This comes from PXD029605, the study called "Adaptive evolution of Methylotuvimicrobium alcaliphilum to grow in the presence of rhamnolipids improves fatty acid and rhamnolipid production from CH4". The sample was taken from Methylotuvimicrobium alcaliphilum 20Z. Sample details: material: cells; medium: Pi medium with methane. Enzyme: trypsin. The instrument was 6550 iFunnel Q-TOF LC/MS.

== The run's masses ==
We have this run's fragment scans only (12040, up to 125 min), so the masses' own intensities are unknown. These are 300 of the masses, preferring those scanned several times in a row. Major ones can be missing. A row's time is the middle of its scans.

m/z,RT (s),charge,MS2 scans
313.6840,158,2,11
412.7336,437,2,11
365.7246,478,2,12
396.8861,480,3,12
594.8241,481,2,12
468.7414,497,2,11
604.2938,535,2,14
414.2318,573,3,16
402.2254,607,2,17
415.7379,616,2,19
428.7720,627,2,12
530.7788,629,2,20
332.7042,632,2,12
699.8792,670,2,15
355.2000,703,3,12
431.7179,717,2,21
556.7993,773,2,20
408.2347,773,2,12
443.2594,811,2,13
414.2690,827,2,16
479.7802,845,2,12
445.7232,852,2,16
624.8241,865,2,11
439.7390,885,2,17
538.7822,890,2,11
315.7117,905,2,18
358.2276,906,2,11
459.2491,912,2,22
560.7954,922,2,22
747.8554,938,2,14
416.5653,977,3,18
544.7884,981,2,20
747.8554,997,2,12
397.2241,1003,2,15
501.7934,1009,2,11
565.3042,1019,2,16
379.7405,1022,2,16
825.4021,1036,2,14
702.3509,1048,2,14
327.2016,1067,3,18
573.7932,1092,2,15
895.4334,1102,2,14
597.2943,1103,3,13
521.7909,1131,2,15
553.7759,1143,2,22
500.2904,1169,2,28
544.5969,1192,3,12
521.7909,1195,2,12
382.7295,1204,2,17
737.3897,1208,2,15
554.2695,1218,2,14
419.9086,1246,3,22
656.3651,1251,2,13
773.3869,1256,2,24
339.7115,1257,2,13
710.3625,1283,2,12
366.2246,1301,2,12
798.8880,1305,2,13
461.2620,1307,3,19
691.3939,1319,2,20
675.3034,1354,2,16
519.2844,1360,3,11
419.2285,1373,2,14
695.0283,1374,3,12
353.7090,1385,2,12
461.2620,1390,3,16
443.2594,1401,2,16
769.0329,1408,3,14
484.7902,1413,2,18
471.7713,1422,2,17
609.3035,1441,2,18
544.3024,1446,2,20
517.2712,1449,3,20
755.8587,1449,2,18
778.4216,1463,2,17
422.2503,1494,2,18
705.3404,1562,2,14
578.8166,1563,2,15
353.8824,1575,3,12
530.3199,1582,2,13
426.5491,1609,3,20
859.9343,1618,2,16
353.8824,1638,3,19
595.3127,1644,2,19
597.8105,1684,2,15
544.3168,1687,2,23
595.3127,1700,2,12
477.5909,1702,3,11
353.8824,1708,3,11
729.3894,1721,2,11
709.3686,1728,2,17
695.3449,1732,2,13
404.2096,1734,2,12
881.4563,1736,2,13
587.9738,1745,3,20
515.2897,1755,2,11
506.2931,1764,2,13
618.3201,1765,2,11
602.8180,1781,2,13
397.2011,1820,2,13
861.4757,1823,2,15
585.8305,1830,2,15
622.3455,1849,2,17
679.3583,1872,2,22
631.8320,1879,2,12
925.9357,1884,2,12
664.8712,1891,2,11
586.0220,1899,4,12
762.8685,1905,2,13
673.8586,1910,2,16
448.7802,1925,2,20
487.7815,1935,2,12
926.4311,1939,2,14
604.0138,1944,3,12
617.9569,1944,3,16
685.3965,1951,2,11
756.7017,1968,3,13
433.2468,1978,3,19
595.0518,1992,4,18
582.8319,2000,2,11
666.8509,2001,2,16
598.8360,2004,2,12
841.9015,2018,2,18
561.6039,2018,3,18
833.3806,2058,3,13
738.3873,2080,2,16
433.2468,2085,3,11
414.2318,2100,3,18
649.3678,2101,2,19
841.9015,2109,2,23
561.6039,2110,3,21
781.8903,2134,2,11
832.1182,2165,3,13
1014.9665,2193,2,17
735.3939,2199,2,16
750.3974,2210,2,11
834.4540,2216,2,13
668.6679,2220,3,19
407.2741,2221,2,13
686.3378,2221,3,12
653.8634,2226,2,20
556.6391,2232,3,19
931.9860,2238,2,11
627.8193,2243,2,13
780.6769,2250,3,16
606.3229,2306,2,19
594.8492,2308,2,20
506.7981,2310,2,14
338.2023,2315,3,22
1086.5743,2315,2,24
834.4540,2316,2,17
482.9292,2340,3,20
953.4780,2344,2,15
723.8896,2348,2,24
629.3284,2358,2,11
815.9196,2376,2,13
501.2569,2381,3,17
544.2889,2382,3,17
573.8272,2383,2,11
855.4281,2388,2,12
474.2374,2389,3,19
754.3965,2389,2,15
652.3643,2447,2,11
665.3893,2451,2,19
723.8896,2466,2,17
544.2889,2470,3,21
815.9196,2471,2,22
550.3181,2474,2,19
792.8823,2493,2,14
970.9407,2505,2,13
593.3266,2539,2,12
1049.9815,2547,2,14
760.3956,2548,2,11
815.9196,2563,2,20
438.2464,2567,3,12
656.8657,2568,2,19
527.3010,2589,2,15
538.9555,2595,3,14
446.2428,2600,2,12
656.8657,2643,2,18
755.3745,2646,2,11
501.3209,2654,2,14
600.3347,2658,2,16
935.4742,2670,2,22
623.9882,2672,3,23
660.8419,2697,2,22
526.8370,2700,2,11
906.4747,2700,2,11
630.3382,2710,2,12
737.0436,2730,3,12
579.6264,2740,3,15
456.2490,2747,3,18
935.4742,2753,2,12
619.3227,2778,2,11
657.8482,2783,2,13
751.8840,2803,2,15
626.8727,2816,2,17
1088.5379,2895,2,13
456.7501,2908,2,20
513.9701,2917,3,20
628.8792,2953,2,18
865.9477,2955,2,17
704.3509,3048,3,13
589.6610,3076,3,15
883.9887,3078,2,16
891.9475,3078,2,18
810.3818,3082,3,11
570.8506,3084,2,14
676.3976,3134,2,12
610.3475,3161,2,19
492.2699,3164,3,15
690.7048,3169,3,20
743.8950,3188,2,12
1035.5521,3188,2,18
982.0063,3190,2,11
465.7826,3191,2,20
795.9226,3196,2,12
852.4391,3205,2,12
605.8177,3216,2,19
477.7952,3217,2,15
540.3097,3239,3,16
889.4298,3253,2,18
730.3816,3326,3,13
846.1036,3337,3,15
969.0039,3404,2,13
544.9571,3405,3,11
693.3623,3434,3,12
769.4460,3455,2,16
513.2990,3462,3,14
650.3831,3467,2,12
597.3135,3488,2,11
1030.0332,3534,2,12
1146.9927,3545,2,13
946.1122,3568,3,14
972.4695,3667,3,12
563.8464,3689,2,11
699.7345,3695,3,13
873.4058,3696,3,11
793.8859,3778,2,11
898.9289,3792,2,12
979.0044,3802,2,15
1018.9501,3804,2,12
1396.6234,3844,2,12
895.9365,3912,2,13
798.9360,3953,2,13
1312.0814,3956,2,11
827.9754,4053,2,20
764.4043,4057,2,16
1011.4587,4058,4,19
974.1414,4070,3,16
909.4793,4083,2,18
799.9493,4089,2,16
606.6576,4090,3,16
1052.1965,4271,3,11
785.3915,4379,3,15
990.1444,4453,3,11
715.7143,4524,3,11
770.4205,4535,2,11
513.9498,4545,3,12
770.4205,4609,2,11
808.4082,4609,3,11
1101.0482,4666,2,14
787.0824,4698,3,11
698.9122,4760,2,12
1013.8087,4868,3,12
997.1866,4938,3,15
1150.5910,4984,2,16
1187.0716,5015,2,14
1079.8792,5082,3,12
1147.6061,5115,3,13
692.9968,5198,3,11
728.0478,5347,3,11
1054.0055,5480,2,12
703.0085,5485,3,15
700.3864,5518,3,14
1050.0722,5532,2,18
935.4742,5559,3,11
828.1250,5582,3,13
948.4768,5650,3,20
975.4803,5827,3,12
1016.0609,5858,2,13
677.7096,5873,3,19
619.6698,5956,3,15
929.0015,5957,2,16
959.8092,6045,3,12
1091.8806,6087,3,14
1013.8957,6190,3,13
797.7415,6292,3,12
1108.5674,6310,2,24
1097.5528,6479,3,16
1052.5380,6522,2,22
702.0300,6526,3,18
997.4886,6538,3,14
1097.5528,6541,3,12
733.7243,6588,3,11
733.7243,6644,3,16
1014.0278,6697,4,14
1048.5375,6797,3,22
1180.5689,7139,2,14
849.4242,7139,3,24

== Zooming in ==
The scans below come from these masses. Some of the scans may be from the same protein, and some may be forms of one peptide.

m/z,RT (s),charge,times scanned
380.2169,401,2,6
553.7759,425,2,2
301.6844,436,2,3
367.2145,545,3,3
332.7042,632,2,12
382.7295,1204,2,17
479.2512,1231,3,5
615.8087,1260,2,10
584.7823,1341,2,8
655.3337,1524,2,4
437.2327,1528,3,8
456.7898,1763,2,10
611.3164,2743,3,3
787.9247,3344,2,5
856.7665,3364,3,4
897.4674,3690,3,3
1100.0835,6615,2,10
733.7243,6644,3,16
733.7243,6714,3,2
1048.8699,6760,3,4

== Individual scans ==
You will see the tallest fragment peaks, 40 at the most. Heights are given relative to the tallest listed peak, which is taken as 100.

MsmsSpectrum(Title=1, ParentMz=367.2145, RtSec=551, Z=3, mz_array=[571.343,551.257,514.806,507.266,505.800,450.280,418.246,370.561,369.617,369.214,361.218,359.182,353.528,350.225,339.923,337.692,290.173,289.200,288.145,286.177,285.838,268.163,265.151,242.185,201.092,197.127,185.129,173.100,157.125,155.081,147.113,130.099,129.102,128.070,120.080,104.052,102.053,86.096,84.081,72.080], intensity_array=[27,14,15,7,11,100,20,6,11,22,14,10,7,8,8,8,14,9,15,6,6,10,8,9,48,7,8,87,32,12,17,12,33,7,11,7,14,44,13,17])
Assignments: 147.113 is y1 +K | 571.343 is y5 | 286.177 is y5 2+ | 350.225 is y6 2+ +K | 450.280 is y8 2+ +SL | 514.806 is y9 2+ +E | 265.151 is b5 2+ | 129.102 is y1-H2O | 505.800 is y9-H2O 2+ | 361.218 is prec-H2O 3+ | 72.080 is V immonium | 84.081 is K-NH3 immonium | 86.096 is L/I immonium
ID: AESLKPVIDK
Posterior probability: 0.99
From: Tat pathway signal sequence domain protein (MEALZ_2282, G4SU57)

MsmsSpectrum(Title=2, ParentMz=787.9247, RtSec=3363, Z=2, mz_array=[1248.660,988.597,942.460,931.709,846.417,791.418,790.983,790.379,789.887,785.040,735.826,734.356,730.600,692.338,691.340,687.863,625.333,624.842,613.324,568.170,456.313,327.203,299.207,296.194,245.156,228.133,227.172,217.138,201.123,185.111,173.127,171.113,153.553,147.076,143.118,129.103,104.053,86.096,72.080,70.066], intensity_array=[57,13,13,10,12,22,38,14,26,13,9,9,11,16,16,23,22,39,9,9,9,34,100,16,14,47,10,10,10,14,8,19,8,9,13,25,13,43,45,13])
Assignments: 1248.660 is y10 | 624.842 is y10 2+ | 171.113 is b2 +GI | 228.133 is b3 +G | 327.203 is b4 +V | 129.103 is y1-H2O | 143.118 is a2 | 299.207 is a4 | 70.066 is P immonium | 72.080 is V immonium | 86.096 is L/I immonium
ID: GIGVPVVTNYEIWK
Posterior probability: 0.60
From: Tat pathway signal sequence domain protein (MEALZ_2282, G4SU57), if the peptide is right

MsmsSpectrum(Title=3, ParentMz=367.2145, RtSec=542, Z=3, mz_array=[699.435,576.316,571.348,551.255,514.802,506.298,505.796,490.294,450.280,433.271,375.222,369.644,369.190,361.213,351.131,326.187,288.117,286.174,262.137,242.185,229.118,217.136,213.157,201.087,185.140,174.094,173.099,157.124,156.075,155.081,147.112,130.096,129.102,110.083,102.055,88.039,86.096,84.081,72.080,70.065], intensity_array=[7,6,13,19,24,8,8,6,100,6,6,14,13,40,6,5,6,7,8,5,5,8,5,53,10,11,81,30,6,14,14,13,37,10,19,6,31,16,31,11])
Same precursor as scan 1 and at about the same time. Shared peaks include that scan's y1, y5, y5 2+, y8 2+ and y9 2+.
Assignments: 147.112 is y1 +K | 262.137 is y2 +D | 375.222 is y3 +I | 571.348 is y5 +PV | 286.174 is y5 2+ | 699.435 is y6 +K | 450.280 is y8 2+ +SL | 514.802 is y9 2+ +E | 201.087 is b2 +AE | 288.117 is b3 +S | 129.102 is y1-H2O | 505.796 is y9-H2O 2+ | 361.213 is prec-H2O 3+ | 213.157 is int. VI | 229.118 is int. ID | 242.185 is int. LK | 70.065 is P immonium | 72.080 is V immonium | 84.081 is K-NH3 immonium | 86.096 is L/I immonium | 88.039 is D immonium | 102.055 is E immonium | 506.298 is y9-H2O 2+ 13C
ID: AESLKPVIDK
Posterior probability: 0.99
From: Tat pathway signal sequence domain protein (MEALZ_2282, G4SU57)

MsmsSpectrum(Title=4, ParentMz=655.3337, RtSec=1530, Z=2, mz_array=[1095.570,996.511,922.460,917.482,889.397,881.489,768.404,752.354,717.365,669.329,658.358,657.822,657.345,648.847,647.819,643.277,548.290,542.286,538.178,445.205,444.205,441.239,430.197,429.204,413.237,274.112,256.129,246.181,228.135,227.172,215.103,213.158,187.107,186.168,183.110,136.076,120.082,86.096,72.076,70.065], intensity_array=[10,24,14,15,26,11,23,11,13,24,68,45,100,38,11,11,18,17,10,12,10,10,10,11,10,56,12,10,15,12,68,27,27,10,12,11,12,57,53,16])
Assignments: 669.329 is y6 | 768.404 is y7 +V | 881.489 is y8 +L | 441.239 is y8 2+ | 996.511 is y9 +D | 1095.570 is y10 +V | 548.290 is y10 2+ | 215.103 is b2 +DV | 429.204 is b4 +VD | 542.286 is b5 +L | 187.107 is a2 | 86.096 is L/I immonium
ID: DVVDLVEQAGHK
Posterior probability: 0.90
From: Malyl-CoA lyase (mclA1, G4T3S6)

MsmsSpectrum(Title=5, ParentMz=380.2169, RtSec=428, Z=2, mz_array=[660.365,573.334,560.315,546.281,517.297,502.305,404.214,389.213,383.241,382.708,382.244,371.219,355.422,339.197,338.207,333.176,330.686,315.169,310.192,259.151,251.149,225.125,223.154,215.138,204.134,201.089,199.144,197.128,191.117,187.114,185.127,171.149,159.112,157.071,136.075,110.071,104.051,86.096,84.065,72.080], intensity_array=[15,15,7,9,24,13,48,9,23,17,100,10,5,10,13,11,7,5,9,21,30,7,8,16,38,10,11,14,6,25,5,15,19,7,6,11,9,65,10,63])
Assignments: 204.134 is y2 +GK | 333.176 is y3 +E | 404.214 is y4 +A | 517.297 is y5 +I | 259.151 is y5 2+ | 315.169 is y3-H2O | 225.125 is b2-H2O | 338.207 is b3-H2O | 215.138 is a2 | 86.096 is L/I immonium
ID: ELIAEGK
Posterior probability: 0.90
From: Tat pathway signal sequence domain protein (MEALZ_2282, G4SU57)

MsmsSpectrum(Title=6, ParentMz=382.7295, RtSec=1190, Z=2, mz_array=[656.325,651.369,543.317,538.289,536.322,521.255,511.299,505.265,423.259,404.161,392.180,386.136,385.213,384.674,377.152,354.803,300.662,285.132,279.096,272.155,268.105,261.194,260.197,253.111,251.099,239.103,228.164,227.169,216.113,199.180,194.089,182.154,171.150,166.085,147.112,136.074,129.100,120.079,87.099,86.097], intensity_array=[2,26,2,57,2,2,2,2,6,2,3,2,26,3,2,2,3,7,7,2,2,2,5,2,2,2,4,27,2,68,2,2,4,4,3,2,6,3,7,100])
Assignments: none
ID: unassigned

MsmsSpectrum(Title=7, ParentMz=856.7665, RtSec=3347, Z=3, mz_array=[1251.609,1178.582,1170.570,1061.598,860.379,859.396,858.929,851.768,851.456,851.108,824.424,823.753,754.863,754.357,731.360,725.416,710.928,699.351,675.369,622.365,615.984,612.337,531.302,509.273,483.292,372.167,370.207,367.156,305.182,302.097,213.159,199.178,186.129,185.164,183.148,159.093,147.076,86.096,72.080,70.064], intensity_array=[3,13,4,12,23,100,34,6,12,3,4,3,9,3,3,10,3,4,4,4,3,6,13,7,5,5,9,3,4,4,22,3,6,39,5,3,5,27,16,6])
Assignments: 305.182 is y3 +GTK | 509.273 is y5 +GF | 622.365 is y6 +I | 851.456 is y9 +GAT | 1061.598 is y11 +PL | 531.302 is y11 2+ | 1178.582 is y24 2+ | 823.753 is y25 3+ +I | 213.159 is b2 +VI | 1251.609 is b12 | 754.357 is b15 2+ +AGQ | 185.164 is a2 | 851.108 is prec-NH3 3+ | 302.097 is int. N(deam)GE | 370.207 is int. LAGQ | 70.064 is P immonium | 72.080 is V immonium | 86.096 is L/I immonium
ID: VIN(deam)GELDGAHMLAGQPLGATIGFGTK
Posterior probability: 0.75
From: Tat pathway signal sequence domain protein (MEALZ_2282, G4SU57), if the peptide is right

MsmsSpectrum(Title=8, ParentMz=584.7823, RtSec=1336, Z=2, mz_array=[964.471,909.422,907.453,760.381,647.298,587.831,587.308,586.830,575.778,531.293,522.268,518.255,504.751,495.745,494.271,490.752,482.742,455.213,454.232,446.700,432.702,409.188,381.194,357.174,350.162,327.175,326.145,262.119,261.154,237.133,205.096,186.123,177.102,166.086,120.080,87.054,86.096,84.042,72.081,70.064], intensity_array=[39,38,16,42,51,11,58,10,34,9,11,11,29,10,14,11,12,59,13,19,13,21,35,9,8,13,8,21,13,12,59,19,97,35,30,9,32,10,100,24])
Assignments: 261.154 is y3 +GGK | 518.255 is y5 +QE | 647.298 is y6 +E | 760.381 is y7 +I | 907.453 is y8 +F | 454.232 is y8 2+ | 964.471 is y9 +G | 482.742 is y9 2+ | 205.096 is b2 +GF | 262.119 is b3 +G | 409.188 is b4 +F | 522.268 is b5 +I | 186.123 is y2-H2O | 177.102 is a2 | 381.194 is a4 | 575.778 is prec-H2O 2+ | 86.096 is L/I immonium | 120.080 is F immonium
ID: GFGFIEQEGGK
Posterior probability: 0.99
From: Cold shock protein, RNA helicase co-factor, RNA co-chaperone (csp, G4T204)

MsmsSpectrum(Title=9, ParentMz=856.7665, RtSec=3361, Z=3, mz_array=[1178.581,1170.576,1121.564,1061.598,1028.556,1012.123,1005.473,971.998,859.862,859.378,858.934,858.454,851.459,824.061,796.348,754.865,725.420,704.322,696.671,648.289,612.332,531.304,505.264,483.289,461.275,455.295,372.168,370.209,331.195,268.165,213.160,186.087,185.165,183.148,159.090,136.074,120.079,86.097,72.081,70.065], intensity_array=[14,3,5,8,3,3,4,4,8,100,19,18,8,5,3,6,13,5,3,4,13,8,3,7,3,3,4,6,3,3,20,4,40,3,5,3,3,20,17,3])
Assignments: 851.459 is y9 | 1061.598 is y11 +PL | 531.304 is y11 2+ | 971.998 is y20 2+ | 1121.564 is y23 2+ +GEL | 1178.581 is y24 2+ +N | 213.160 is b2 +VI | 185.165 is a2 | 268.165 is int. PLG | 70.065 is P immonium | 72.081 is V immonium | 86.097 is L/I immonium | 120.079 is F immonium
ID: VINGELDGAHMLAGQ(deam)PLGATIGFGTK
Posterior probability: 0.40
Next best: VIN(deam)GELDGAHMLAGQPLGATIGFGTK (confidence 0.15)
The peaks do not settle the modification site.
From: Tat pathway signal sequence domain protein (MEALZ_2282, G4SU57), if the peptide is right

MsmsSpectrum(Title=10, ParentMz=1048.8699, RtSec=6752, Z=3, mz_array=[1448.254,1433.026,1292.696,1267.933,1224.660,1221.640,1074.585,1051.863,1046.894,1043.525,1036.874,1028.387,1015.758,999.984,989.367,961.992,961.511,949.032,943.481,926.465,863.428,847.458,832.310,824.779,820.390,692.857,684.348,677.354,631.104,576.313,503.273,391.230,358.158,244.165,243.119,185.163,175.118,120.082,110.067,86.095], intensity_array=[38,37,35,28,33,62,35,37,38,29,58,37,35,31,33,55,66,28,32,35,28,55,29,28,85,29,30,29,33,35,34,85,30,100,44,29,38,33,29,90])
Assignments: none
ID: unassigned

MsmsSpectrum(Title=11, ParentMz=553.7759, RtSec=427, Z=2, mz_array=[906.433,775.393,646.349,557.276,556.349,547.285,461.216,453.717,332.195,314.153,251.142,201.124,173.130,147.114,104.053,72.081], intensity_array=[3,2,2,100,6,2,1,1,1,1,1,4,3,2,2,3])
Assignments: 147.114 is y1 +K | 332.195 is y3 +GQ | 547.285 is y5 +SQ | 646.349 is y6 +V | 775.393 is y7 +E | 906.433 is y8 +M | 453.717 is y8 2+ | 201.124 is b2 +VT | 314.153 is b3-H2O | 173.130 is a2 | 72.081 is V immonium | 104.053 is M immonium
ID: VTMEVSQGQK
Posterior probability: 0.99
From: Cold shock protein, RNA helicase co-factor, RNA co-chaperone (csp, G4T204)

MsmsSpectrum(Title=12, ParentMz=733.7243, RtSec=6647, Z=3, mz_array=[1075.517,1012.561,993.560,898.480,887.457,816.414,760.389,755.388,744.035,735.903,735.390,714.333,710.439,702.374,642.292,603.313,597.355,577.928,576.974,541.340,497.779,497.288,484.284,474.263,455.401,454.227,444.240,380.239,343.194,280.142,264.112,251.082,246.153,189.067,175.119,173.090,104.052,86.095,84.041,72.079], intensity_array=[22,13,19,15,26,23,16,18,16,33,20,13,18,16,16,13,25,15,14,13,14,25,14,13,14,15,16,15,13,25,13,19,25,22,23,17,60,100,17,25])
Assignments: 175.119 is y1 +R | 246.153 is y2 +A | 474.263 is y4 +DI | 603.313 is y5 +E | 702.374 is y6 +V | 816.414 is y7 +N | 887.457 is y8 +A | 444.240 is y8 2+ | 1075.517 is y10 +GM | 484.284 is b5 | 597.355 is b6 +L | 710.439 is b7 +I | 993.560 is b10-H2O | 173.090 is int. TA | 189.067 is int. GM | 343.194 is int. TALG | 72.079 is V immonium | 86.095 is L/I immonium | 104.052 is M immonium
ID: IGIEALIETALGMANVEDIAR
Posterior probability: 0.99
From: Malyl-CoA lyase (mclA1, G4T3S6)

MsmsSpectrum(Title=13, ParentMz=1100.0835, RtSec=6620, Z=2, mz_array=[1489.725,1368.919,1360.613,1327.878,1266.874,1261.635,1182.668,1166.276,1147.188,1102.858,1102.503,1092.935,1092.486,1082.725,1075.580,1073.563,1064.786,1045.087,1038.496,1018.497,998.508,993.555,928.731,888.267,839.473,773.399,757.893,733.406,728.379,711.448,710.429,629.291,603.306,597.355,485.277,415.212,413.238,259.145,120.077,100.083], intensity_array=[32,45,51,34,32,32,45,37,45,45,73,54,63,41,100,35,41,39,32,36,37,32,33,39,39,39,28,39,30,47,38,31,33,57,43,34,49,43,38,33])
The same neutral mass as scan 12, at another charge and at about the same time. Shared peaks include that scan's b6, b7 and y5.
Assignments: 603.306 is y5 | 1018.497 is y9 | 1489.725 is y14 | 413.238 is b4 | 597.355 is b6 +AL | 710.429 is b7 +I | 839.473 is b8 +E | 993.555 is b10-H2O
ID: IGIEALIETALGMANVEDIAR
Posterior probability: 0.90
From: Malyl-CoA lyase (mclA1, G4T3S6)

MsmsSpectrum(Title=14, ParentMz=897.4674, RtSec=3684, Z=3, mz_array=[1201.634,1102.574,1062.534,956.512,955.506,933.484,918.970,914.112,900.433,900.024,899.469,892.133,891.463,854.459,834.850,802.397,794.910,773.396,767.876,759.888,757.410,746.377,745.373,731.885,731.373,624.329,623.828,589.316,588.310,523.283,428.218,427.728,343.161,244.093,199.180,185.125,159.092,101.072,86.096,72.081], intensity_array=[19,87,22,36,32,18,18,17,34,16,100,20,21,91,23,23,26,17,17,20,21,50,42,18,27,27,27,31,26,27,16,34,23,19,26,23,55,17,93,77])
Assignments: 589.316 is y5 | 757.410 is y7 +PA | 854.459 is y8 +P | 427.728 is y8 2+ | 955.506 is y9 +T | 1102.574 is y10 +F | 1201.634 is y11 +V | 933.484 is b8 | 1062.534 is b9 +E | 588.310 is b10 2+ +L | 623.828 is b11 2+ +A | 745.373 is b13 2+ +NE | 794.910 is b14 2+ +V | 918.970 is b16 2+ +FT | 802.397 is b7-H2O | 891.463 is prec-H2O 3+ | 244.093 is int. NE | 343.161 is int. NEV | 72.081 is V immonium | 86.096 is L/I immonium | 101.072 is Q immonium | 159.092 is W immonium | 624.329 is b11 2+ 13C | 956.512 is y9 13C
ID: WAIHPSQIELANEVFTPPAAEIEK
Posterior probability: 0.90
From: Malyl-CoA lyase (mclA1, G4T3S6)

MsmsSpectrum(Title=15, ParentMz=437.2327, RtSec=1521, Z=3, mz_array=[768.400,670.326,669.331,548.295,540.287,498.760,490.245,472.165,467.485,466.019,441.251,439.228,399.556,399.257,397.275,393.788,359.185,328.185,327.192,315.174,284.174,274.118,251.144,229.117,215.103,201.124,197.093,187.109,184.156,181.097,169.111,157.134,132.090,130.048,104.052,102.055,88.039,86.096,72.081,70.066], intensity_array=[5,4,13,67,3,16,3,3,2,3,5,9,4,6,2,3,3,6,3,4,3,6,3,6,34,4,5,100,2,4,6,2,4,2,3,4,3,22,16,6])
The same neutral mass as scan 4, at another charge and at about the same time. Shared peaks include scan 4's b2, y6, y7 and y10 2+.
Assignments: 284.174 is y2 +HK | 540.287 is y5 +QAG | 669.331 is y6 +E | 768.400 is y7 +V | 441.251 is y8 2+ +L | 498.760 is y9 2+ +D | 548.295 is y10 2+ +V | 215.103 is b2 +DV | 490.245 is y9-NH3 2+ | 197.093 is b2-H2O | 88.039 is a1 | 187.109 is a2 | 201.124 is int. DL-CO | 229.117 is int. DL | 328.185 is int. VDL | 72.081 is V immonium | 86.096 is L/I immonium | 102.055 is E immonium
ID: DVVDLVEQAGHK
Posterior probability: 0.90
From: Malyl-CoA lyase (mclA1, G4T3S6)

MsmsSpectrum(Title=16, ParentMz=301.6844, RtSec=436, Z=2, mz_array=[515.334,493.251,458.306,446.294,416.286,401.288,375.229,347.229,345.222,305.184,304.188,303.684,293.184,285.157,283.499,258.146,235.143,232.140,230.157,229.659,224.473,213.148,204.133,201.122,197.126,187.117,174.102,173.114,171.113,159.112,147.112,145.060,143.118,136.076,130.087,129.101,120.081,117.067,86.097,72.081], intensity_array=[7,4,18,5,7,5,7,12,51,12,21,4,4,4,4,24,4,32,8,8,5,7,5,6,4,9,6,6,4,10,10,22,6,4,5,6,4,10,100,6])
Assignments: none
ID: unidentified

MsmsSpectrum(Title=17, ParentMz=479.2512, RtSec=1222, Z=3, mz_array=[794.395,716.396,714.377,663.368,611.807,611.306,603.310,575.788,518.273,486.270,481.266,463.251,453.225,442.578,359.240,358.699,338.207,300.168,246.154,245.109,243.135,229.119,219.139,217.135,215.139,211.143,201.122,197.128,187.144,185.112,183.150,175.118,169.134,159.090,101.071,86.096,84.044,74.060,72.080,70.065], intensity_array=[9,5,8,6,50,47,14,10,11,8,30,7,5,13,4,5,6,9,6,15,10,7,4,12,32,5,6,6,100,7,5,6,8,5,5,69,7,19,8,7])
Assignments: none
ID: not identified

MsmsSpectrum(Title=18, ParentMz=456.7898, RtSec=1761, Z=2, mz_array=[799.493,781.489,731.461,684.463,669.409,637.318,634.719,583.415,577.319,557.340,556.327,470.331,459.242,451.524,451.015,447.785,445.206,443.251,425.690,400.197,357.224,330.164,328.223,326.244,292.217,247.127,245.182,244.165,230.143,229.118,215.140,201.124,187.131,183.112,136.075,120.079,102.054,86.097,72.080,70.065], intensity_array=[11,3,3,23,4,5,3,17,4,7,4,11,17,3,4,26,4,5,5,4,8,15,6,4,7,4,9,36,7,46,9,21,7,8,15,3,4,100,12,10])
Assignments: 244.165 is y2 +PK | 470.331 is y4 +LI | 583.415 is y5 +I | 292.217 is y5 2+ | 684.463 is y6 +T | 799.493 is y7 +D | 229.118 is b2 +LD | 330.164 is b3 +T | 443.251 is b4 +I | 556.327 is b5 +L | 669.409 is b6 +I | 781.489 is y7-H2O | 201.124 is a2 | 447.785 is prec-H2O 2+ | 215.140 is int. TI | 328.223 is int. TIL | 70.065 is P immonium | 86.097 is L/I immonium
ID: LDTILIPK
Posterior probability: 0.99
From: Malyl-CoA lyase (mclA1, G4T3S6)

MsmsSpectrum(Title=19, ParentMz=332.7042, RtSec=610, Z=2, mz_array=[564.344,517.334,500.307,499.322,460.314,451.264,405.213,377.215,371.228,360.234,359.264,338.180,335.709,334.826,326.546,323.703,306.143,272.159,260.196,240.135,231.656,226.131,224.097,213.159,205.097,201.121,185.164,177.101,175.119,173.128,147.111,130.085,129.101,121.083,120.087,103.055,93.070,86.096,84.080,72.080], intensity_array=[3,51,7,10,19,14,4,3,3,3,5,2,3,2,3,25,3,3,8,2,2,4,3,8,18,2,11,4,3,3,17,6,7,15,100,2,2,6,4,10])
Assignments: none
ID: not identified

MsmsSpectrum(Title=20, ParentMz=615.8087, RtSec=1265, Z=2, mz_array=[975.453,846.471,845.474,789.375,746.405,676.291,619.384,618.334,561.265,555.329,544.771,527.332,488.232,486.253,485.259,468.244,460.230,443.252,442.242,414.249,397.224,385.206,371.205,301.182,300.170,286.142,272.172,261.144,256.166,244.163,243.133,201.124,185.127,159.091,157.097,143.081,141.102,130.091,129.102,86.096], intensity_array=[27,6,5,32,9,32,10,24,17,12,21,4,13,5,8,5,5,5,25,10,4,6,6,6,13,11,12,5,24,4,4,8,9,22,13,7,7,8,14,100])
Assignments: 561.265 is y5 | 676.291 is y6 +D | 789.375 is y7 +L | 975.453 is y8 +W | 488.232 is y8 2+ | 544.771 is y9 2+ +I | 143.081 is b2 +AA | 256.166 is b3 +I | 442.242 is b4 +W | 555.329 is b5 +L | 129.102 is y1-H2O | 414.249 is a4 | 527.332 is a5 | 185.127 is int. AI | 300.170 is int. IW | 371.205 is int. AIW | 86.096 is L/I immonium | 159.091 is W immonium
ID: AAIWLDADNNK
Posterior probability: 0.99
From: Tat pathway signal sequence domain protein (MEALZ_2282, G4SU57)

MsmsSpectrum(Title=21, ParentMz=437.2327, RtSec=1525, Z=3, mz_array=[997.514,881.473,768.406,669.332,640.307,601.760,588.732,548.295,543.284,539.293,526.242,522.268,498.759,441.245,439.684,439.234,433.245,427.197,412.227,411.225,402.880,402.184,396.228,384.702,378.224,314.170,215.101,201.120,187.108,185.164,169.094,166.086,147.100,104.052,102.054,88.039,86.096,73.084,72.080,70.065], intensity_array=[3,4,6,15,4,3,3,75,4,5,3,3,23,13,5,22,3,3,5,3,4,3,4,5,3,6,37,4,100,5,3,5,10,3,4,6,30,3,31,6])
The same precursor as scan 15 and at about the same time. The peaks in common include scan 15's b2, y6, y7, y8 2+, y9 2+ and y10 2+.
Assignments: 412.227 is y4 | 669.332 is y6 +EQ | 768.406 is y7 +V | 384.702 is y7 2+ | 881.473 is y8 +L | 441.245 is y8 2+ | 498.759 is y9 2+ +D | 548.295 is y10 2+ +V | 215.101 is b2 +DV | 314.170 is b3 +V | 539.293 is y10-H2O 2+ | 88.039 is a1 | 187.108 is a2 | 72.080 is V immonium | 86.096 is L/I immonium | 102.054 is E immonium | 73.084 is V immonium 13C
ID: DVVDLVEQAGHK
Posterior probability: 0.90
From: Malyl-CoA lyase (mclA1, G4T3S6)

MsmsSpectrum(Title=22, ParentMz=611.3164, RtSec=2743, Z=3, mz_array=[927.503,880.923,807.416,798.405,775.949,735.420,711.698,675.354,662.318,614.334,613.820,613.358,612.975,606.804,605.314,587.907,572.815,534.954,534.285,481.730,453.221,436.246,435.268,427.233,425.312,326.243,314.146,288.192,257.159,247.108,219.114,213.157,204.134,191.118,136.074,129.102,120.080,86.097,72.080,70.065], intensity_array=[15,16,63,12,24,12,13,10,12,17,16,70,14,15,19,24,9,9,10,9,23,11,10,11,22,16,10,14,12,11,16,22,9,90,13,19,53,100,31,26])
Assignments: 453.221 is y8 2+ | 481.730 is y9 2+ +G | 807.416 is y15 2+ | 219.114 is b2 +AF | 927.503 is b9 | 129.102 is y1-H2O | 798.405 is y15-H2O 2+ | 427.233 is b8-NH3 2+ | 191.118 is a2 | 605.314 is prec-H2O 3+ | 70.065 is P immonium | 86.097 is L/I immonium | 120.080 is F immonium
ID: AFGLRPIDGPFGDINDK
Posterior probability: 0.60
From: Malyl-CoA lyase (mclA1, G4T3S6), if the peptide is right

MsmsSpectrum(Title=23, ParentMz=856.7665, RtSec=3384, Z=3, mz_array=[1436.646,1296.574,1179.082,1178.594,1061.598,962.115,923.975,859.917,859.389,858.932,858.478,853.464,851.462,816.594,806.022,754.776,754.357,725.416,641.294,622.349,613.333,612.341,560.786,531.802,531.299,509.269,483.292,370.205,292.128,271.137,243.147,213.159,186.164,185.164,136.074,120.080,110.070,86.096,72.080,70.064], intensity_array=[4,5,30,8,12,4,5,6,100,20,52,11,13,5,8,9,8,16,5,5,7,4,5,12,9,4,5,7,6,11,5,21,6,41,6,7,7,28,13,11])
Assignments: 509.269 is y5 | 622.349 is y6 +I | 851.462 is y9 +GAT | 1061.598 is y11 +PL | 531.299 is y11 2+ | 1178.594 is y24 2+ | 213.159 is b2 +VI | 754.357 is b15 2+ | 185.164 is a2 | 370.205 is int. LAGQ | 70.064 is P immonium | 72.080 is V immonium | 86.096 is L/I immonium | 110.070 is H immonium | 120.080 is F immonium | 531.802 is y11 2+ 13C
ID: VIN(deam)GELDGAHMLAGQPLGATIGFGTK
Posterior probability: 0.45
From: Tat pathway signal sequence domain protein (MEALZ_2282, G4SU57), if the peptide is right

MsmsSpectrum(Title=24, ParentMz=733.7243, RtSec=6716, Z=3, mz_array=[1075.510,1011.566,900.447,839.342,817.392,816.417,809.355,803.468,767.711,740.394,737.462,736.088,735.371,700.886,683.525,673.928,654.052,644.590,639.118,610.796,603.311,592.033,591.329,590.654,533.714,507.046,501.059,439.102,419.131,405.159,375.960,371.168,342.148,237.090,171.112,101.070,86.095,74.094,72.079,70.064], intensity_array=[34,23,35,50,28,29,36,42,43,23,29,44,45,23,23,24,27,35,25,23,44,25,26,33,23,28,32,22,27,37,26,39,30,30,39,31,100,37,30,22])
Same precursor as scan 12. Recurring here: that scan's y5, y7 and y10.
Assignments: 603.311 is y5 | 816.417 is y7 +NV | 1075.510 is y10 +GMA | 171.112 is b2 +IG | 1011.566 is b10 | 72.079 is V immonium | 86.095 is L/I immonium
ID: IGIEALIETALGMANVEDIAR
Posterior probability: 0.90
From: Malyl-CoA lyase (mclA1, G4T3S6)

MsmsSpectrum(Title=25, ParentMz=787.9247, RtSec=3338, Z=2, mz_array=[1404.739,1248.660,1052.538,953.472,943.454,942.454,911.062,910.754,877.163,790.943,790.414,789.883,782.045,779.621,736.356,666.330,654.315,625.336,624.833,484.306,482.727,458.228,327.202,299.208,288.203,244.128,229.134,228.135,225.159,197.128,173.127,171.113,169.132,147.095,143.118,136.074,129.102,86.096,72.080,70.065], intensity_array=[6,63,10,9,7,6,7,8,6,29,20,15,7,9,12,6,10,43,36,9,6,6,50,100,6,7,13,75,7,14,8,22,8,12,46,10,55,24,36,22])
Assignments: 953.472 is y7 | 1052.538 is y8 +V | 1248.660 is y10 +PV | 624.833 is y10 2+ | 1404.739 is y12 +GV | 171.113 is b2 +GI | 228.135 is b3 +G | 327.202 is b4 +V | 129.102 is y1-H2O | 143.118 is a2 | 299.208 is a4 | 169.132 is int. VP-CO | 197.128 is int. VP | 70.065 is P immonium | 72.080 is V immonium | 86.096 is L/I immonium | 136.074 is Y immonium | 625.336 is y10 2+ 13C
ID: GIGVPVVTNYEIWK
Posterior probability: 0.90
From: Tat pathway signal sequence domain protein (MEALZ_2282, G4SU57)

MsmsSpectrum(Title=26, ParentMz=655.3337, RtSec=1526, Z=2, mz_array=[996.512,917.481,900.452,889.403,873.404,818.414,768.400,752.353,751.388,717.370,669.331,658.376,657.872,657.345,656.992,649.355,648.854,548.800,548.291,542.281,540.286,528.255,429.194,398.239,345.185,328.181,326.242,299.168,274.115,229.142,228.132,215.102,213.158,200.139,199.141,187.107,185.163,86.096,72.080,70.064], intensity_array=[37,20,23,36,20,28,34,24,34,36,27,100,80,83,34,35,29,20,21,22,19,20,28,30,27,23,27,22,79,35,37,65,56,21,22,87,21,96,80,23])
The same precursor as scan 4 and at about the same time. Recurring here: that scan's b2, b4, b5, y6, y7, y9 and y10 2+.
Assignments: 540.286 is y5 | 669.331 is y6 +E | 768.400 is y7 +V | 996.512 is y9 +DL | 548.291 is y10 2+ +V | 215.102 is b2 +DV | 429.194 is b4 +VD | 542.281 is b5 +L | 187.107 is a2 | 72.080 is V immonium | 86.096 is L/I immonium
ID: DVVDLVEQAGHK
Posterior probability: 0.90
From: Malyl-CoA lyase (mclA1, G4T3S6)

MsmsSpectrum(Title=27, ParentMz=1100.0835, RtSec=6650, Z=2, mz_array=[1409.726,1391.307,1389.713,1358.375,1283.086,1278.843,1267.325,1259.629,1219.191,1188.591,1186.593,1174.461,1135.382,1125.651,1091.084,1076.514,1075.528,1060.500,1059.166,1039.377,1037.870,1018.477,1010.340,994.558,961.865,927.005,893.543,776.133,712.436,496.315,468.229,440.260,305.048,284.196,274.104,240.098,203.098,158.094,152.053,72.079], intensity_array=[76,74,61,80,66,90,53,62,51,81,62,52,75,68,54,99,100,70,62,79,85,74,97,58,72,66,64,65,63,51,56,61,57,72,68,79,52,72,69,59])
Assignments: 1075.528 is y10 | 1188.591 is y11 +L | 1259.629 is y12 +A | 284.196 is b3 +IGI | 158.094 is y1-NH3 | 1091.084 is prec-H2O 2+ | 72.079 is V immonium
ID: IGIEALIETALGMANVEDIAR
Posterior probability: 0.60
From: Malyl-CoA lyase (mclA1, G4T3S6), if the peptide is right

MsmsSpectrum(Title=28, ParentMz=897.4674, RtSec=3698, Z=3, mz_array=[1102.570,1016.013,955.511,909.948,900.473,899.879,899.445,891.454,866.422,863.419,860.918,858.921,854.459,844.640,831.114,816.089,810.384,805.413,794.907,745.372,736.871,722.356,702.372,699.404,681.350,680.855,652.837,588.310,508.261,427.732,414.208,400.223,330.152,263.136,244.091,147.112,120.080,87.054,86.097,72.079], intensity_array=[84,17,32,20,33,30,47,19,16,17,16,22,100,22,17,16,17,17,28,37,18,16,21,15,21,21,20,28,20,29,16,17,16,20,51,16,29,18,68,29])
The same precursor as scan 14 and at about the same time. Shared peaks include that scan's b10 2+, b13 2+, b14 2+, y8, y8 2+, y9 and y10.
Assignments: 147.112 is y1 +K | 854.459 is y8 | 427.732 is y8 2+ | 955.511 is y9 +T | 1102.570 is y10 +F | 508.261 is b4 | 588.310 is b10 2+ | 680.855 is b12 2+ +AN | 745.372 is b13 2+ +E | 794.907 is b14 2+ +V | 1016.013 is b18 2+ | 736.871 is b13-NH3 2+ | 909.948 is b16-H2O 2+ | 891.454 is prec-H2O 3+ | 244.091 is int. NE | 72.079 is V immonium | 86.097 is L/I immonium | 87.054 is N immonium | 120.080 is F immonium
ID: WAIHPSQIELANEVFTPPAAEIEK
Posterior probability: 0.90
From: Malyl-CoA lyase (mclA1, G4T3S6)

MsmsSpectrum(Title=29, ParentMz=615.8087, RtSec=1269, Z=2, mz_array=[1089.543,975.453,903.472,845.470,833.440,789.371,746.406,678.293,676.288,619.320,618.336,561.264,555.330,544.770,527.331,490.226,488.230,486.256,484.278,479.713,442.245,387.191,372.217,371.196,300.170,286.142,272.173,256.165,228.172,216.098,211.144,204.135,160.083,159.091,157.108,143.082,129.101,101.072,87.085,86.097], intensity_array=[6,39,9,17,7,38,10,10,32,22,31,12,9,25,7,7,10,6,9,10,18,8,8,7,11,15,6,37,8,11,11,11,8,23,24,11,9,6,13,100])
The same precursor as scan 20 and at about the same time. The peaks in common include that scan's b4, b5, y5, y6, y7, y8, y8 2+ and y9 2+.
Assignments: 490.226 is y4 | 561.264 is y5 +A | 676.288 is y6 +D | 789.371 is y7 +L | 975.453 is y8 +W | 488.230 is y8 2+ | 544.770 is y9 2+ +I | 143.082 is b2 +AA | 256.165 is b3 +I | 442.245 is b4 +W | 555.330 is b5 +L | 129.101 is y1-H2O | 479.713 is y8-NH3 2+ | 228.172 is a3 | 527.331 is a5 | 300.170 is int. IW | 86.097 is L/I immonium | 159.091 is W immonium
ID: AAIWLDADNNK
Posterior probability: 0.99
From: Tat pathway signal sequence domain protein (MEALZ_2282, G4SU57)

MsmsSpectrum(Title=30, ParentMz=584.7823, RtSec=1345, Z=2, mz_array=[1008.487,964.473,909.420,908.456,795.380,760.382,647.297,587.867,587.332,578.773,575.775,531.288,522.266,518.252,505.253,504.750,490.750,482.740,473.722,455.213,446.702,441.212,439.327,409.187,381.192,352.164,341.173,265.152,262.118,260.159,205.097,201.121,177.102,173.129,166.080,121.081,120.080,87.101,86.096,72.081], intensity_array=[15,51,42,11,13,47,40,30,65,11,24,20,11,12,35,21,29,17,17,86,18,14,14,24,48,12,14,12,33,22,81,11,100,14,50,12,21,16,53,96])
Same precursor as scan 8 and at about the same time. Recurring here: that scan's b3, b4, b5, y5, y6, y7, y9 and y9 2+.
Assignments: 518.252 is y5 | 647.297 is y6 +E | 760.382 is y7 +I | 964.473 is y9 +GF | 482.740 is y9 2+ | 205.097 is b2 +GF | 262.118 is b3 +G | 409.187 is b4 +F | 522.266 is b5 +I | 177.102 is a2 | 381.192 is a4 | 575.775 is prec-H2O 2+ | 352.164 is int. FGF | 86.096 is L/I immonium | 120.080 is F immonium
ID: GFGFIEQEGGK
Posterior probability: 0.99
From: Cold shock protein, RNA helicase co-factor, RNA co-chaperone (csp, G4T204)

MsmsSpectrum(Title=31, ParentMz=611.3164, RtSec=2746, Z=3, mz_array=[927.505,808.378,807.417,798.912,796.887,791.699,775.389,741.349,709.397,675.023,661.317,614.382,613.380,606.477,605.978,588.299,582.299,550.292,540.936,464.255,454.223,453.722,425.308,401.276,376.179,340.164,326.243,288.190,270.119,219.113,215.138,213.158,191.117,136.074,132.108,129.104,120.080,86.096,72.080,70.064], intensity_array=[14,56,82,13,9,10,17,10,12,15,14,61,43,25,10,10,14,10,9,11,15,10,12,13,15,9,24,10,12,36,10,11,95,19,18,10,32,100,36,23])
Assignments: 376.179 is y3 +NDK | 661.317 is y6 +GDI | 808.378 is y7 +F | 807.417 is y15 2+ | 219.113 is b2 +AF | 927.505 is b9 | 464.255 is b9 2+ | 798.912 is y15-NH3 2+ | 191.117 is a2 | 70.064 is P immonium | 86.096 is L/I immonium | 120.080 is F immonium
ID: AFGLRPIDGPFGDINDK
Posterior probability: 0.90
From: Malyl-CoA lyase (mclA1, G4T3S6)

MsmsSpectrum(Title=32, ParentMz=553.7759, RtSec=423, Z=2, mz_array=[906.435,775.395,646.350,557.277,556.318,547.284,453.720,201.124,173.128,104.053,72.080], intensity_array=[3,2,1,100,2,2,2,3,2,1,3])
The same precursor as scan 11 and at about the same time. Recurring here: scan 11's b2, y5, y6, y7, y8 and y8 2+.
Assignments: 547.284 is y5 | 646.350 is y6 +V | 775.395 is y7 +E | 906.435 is y8 +M | 453.720 is y8 2+ | 201.124 is b2 +VT | 173.128 is a2 | 72.080 is V immonium | 104.053 is M immonium
ID: VTMEVSQGQK
Posterior probability: 0.90
From: Cold shock protein, RNA helicase co-factor, RNA co-chaperone (csp, G4T204)

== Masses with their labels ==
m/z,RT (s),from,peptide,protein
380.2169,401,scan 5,ELIAEGK,Tat pathway signal sequence domain protein (G4SU57)
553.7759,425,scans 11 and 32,VTMEVSQGQK,csp
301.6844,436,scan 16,unknown,-
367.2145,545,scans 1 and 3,AESLKPVIDK,Tat pathway signal sequence domain protein (G4SU57)
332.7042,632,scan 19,unknown,-
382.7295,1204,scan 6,unknown,-
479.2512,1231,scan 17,unknown,-
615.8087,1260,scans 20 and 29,AAIWLDADNNK,Tat pathway signal sequence domain protein (G4SU57)
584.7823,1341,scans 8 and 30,GFGFIEQEGGK,csp
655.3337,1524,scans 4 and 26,DVVDLVEQAGHK,mclA1
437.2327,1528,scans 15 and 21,DVVDLVEQAGHK,mclA1
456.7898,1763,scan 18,LDTILIPK,mclA1
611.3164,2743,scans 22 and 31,AFGLRPIDGPFGDINDK,mclA1
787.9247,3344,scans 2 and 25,GIGVPVVTNYEIWK,Tat pathway signal sequence domain protein (G4SU57)
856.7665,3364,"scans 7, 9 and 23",VIN(deam)GELDGAHMLAGQPLGATIGFGTK (uncertain),"Tat pathway signal sequence domain protein (G4SU57), if the peptide is right"
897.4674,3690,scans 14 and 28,WAIHPSQIELANEVFTPPAAEIEK,mclA1
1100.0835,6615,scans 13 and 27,IGIEALIETALGMANVEDIAR,mclA1
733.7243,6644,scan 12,IGIEALIETALGMANVEDIAR,mclA1
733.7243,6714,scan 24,IGIEALIETALGMANVEDIAR,mclA1
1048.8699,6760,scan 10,unknown,-

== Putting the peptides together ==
- Scans 1, 3, 5, 20, 25 and 29: 4 peptides of Tat pathway signal sequence domain protein (MEALZ_2282, G4SU57). These scans cover residues 153-162, 249-262, 293-303 and 403-409 of its 465 residues. Scans 2, 7, 9 and 23 may belong here too.
- Scans 4, 12, 13, 14, 15, 18, 21, 24, 26, 28 and 31: 5 peptides of Malyl-CoA lyase (mclA1, G4T3S6). These scans cover residues 90-109, 136-156, 209-225 and 244-267 of its 316 residues. Scans 22 and 27 may belong here too.
- Scans 8, 11, 30 and 32: 2 peptides of Cold shock protein, RNA helicase co-factor, RNA co-chaperone (csp, G4T204). These scans cover residues 17-27 and 50-59 of its 69 residues.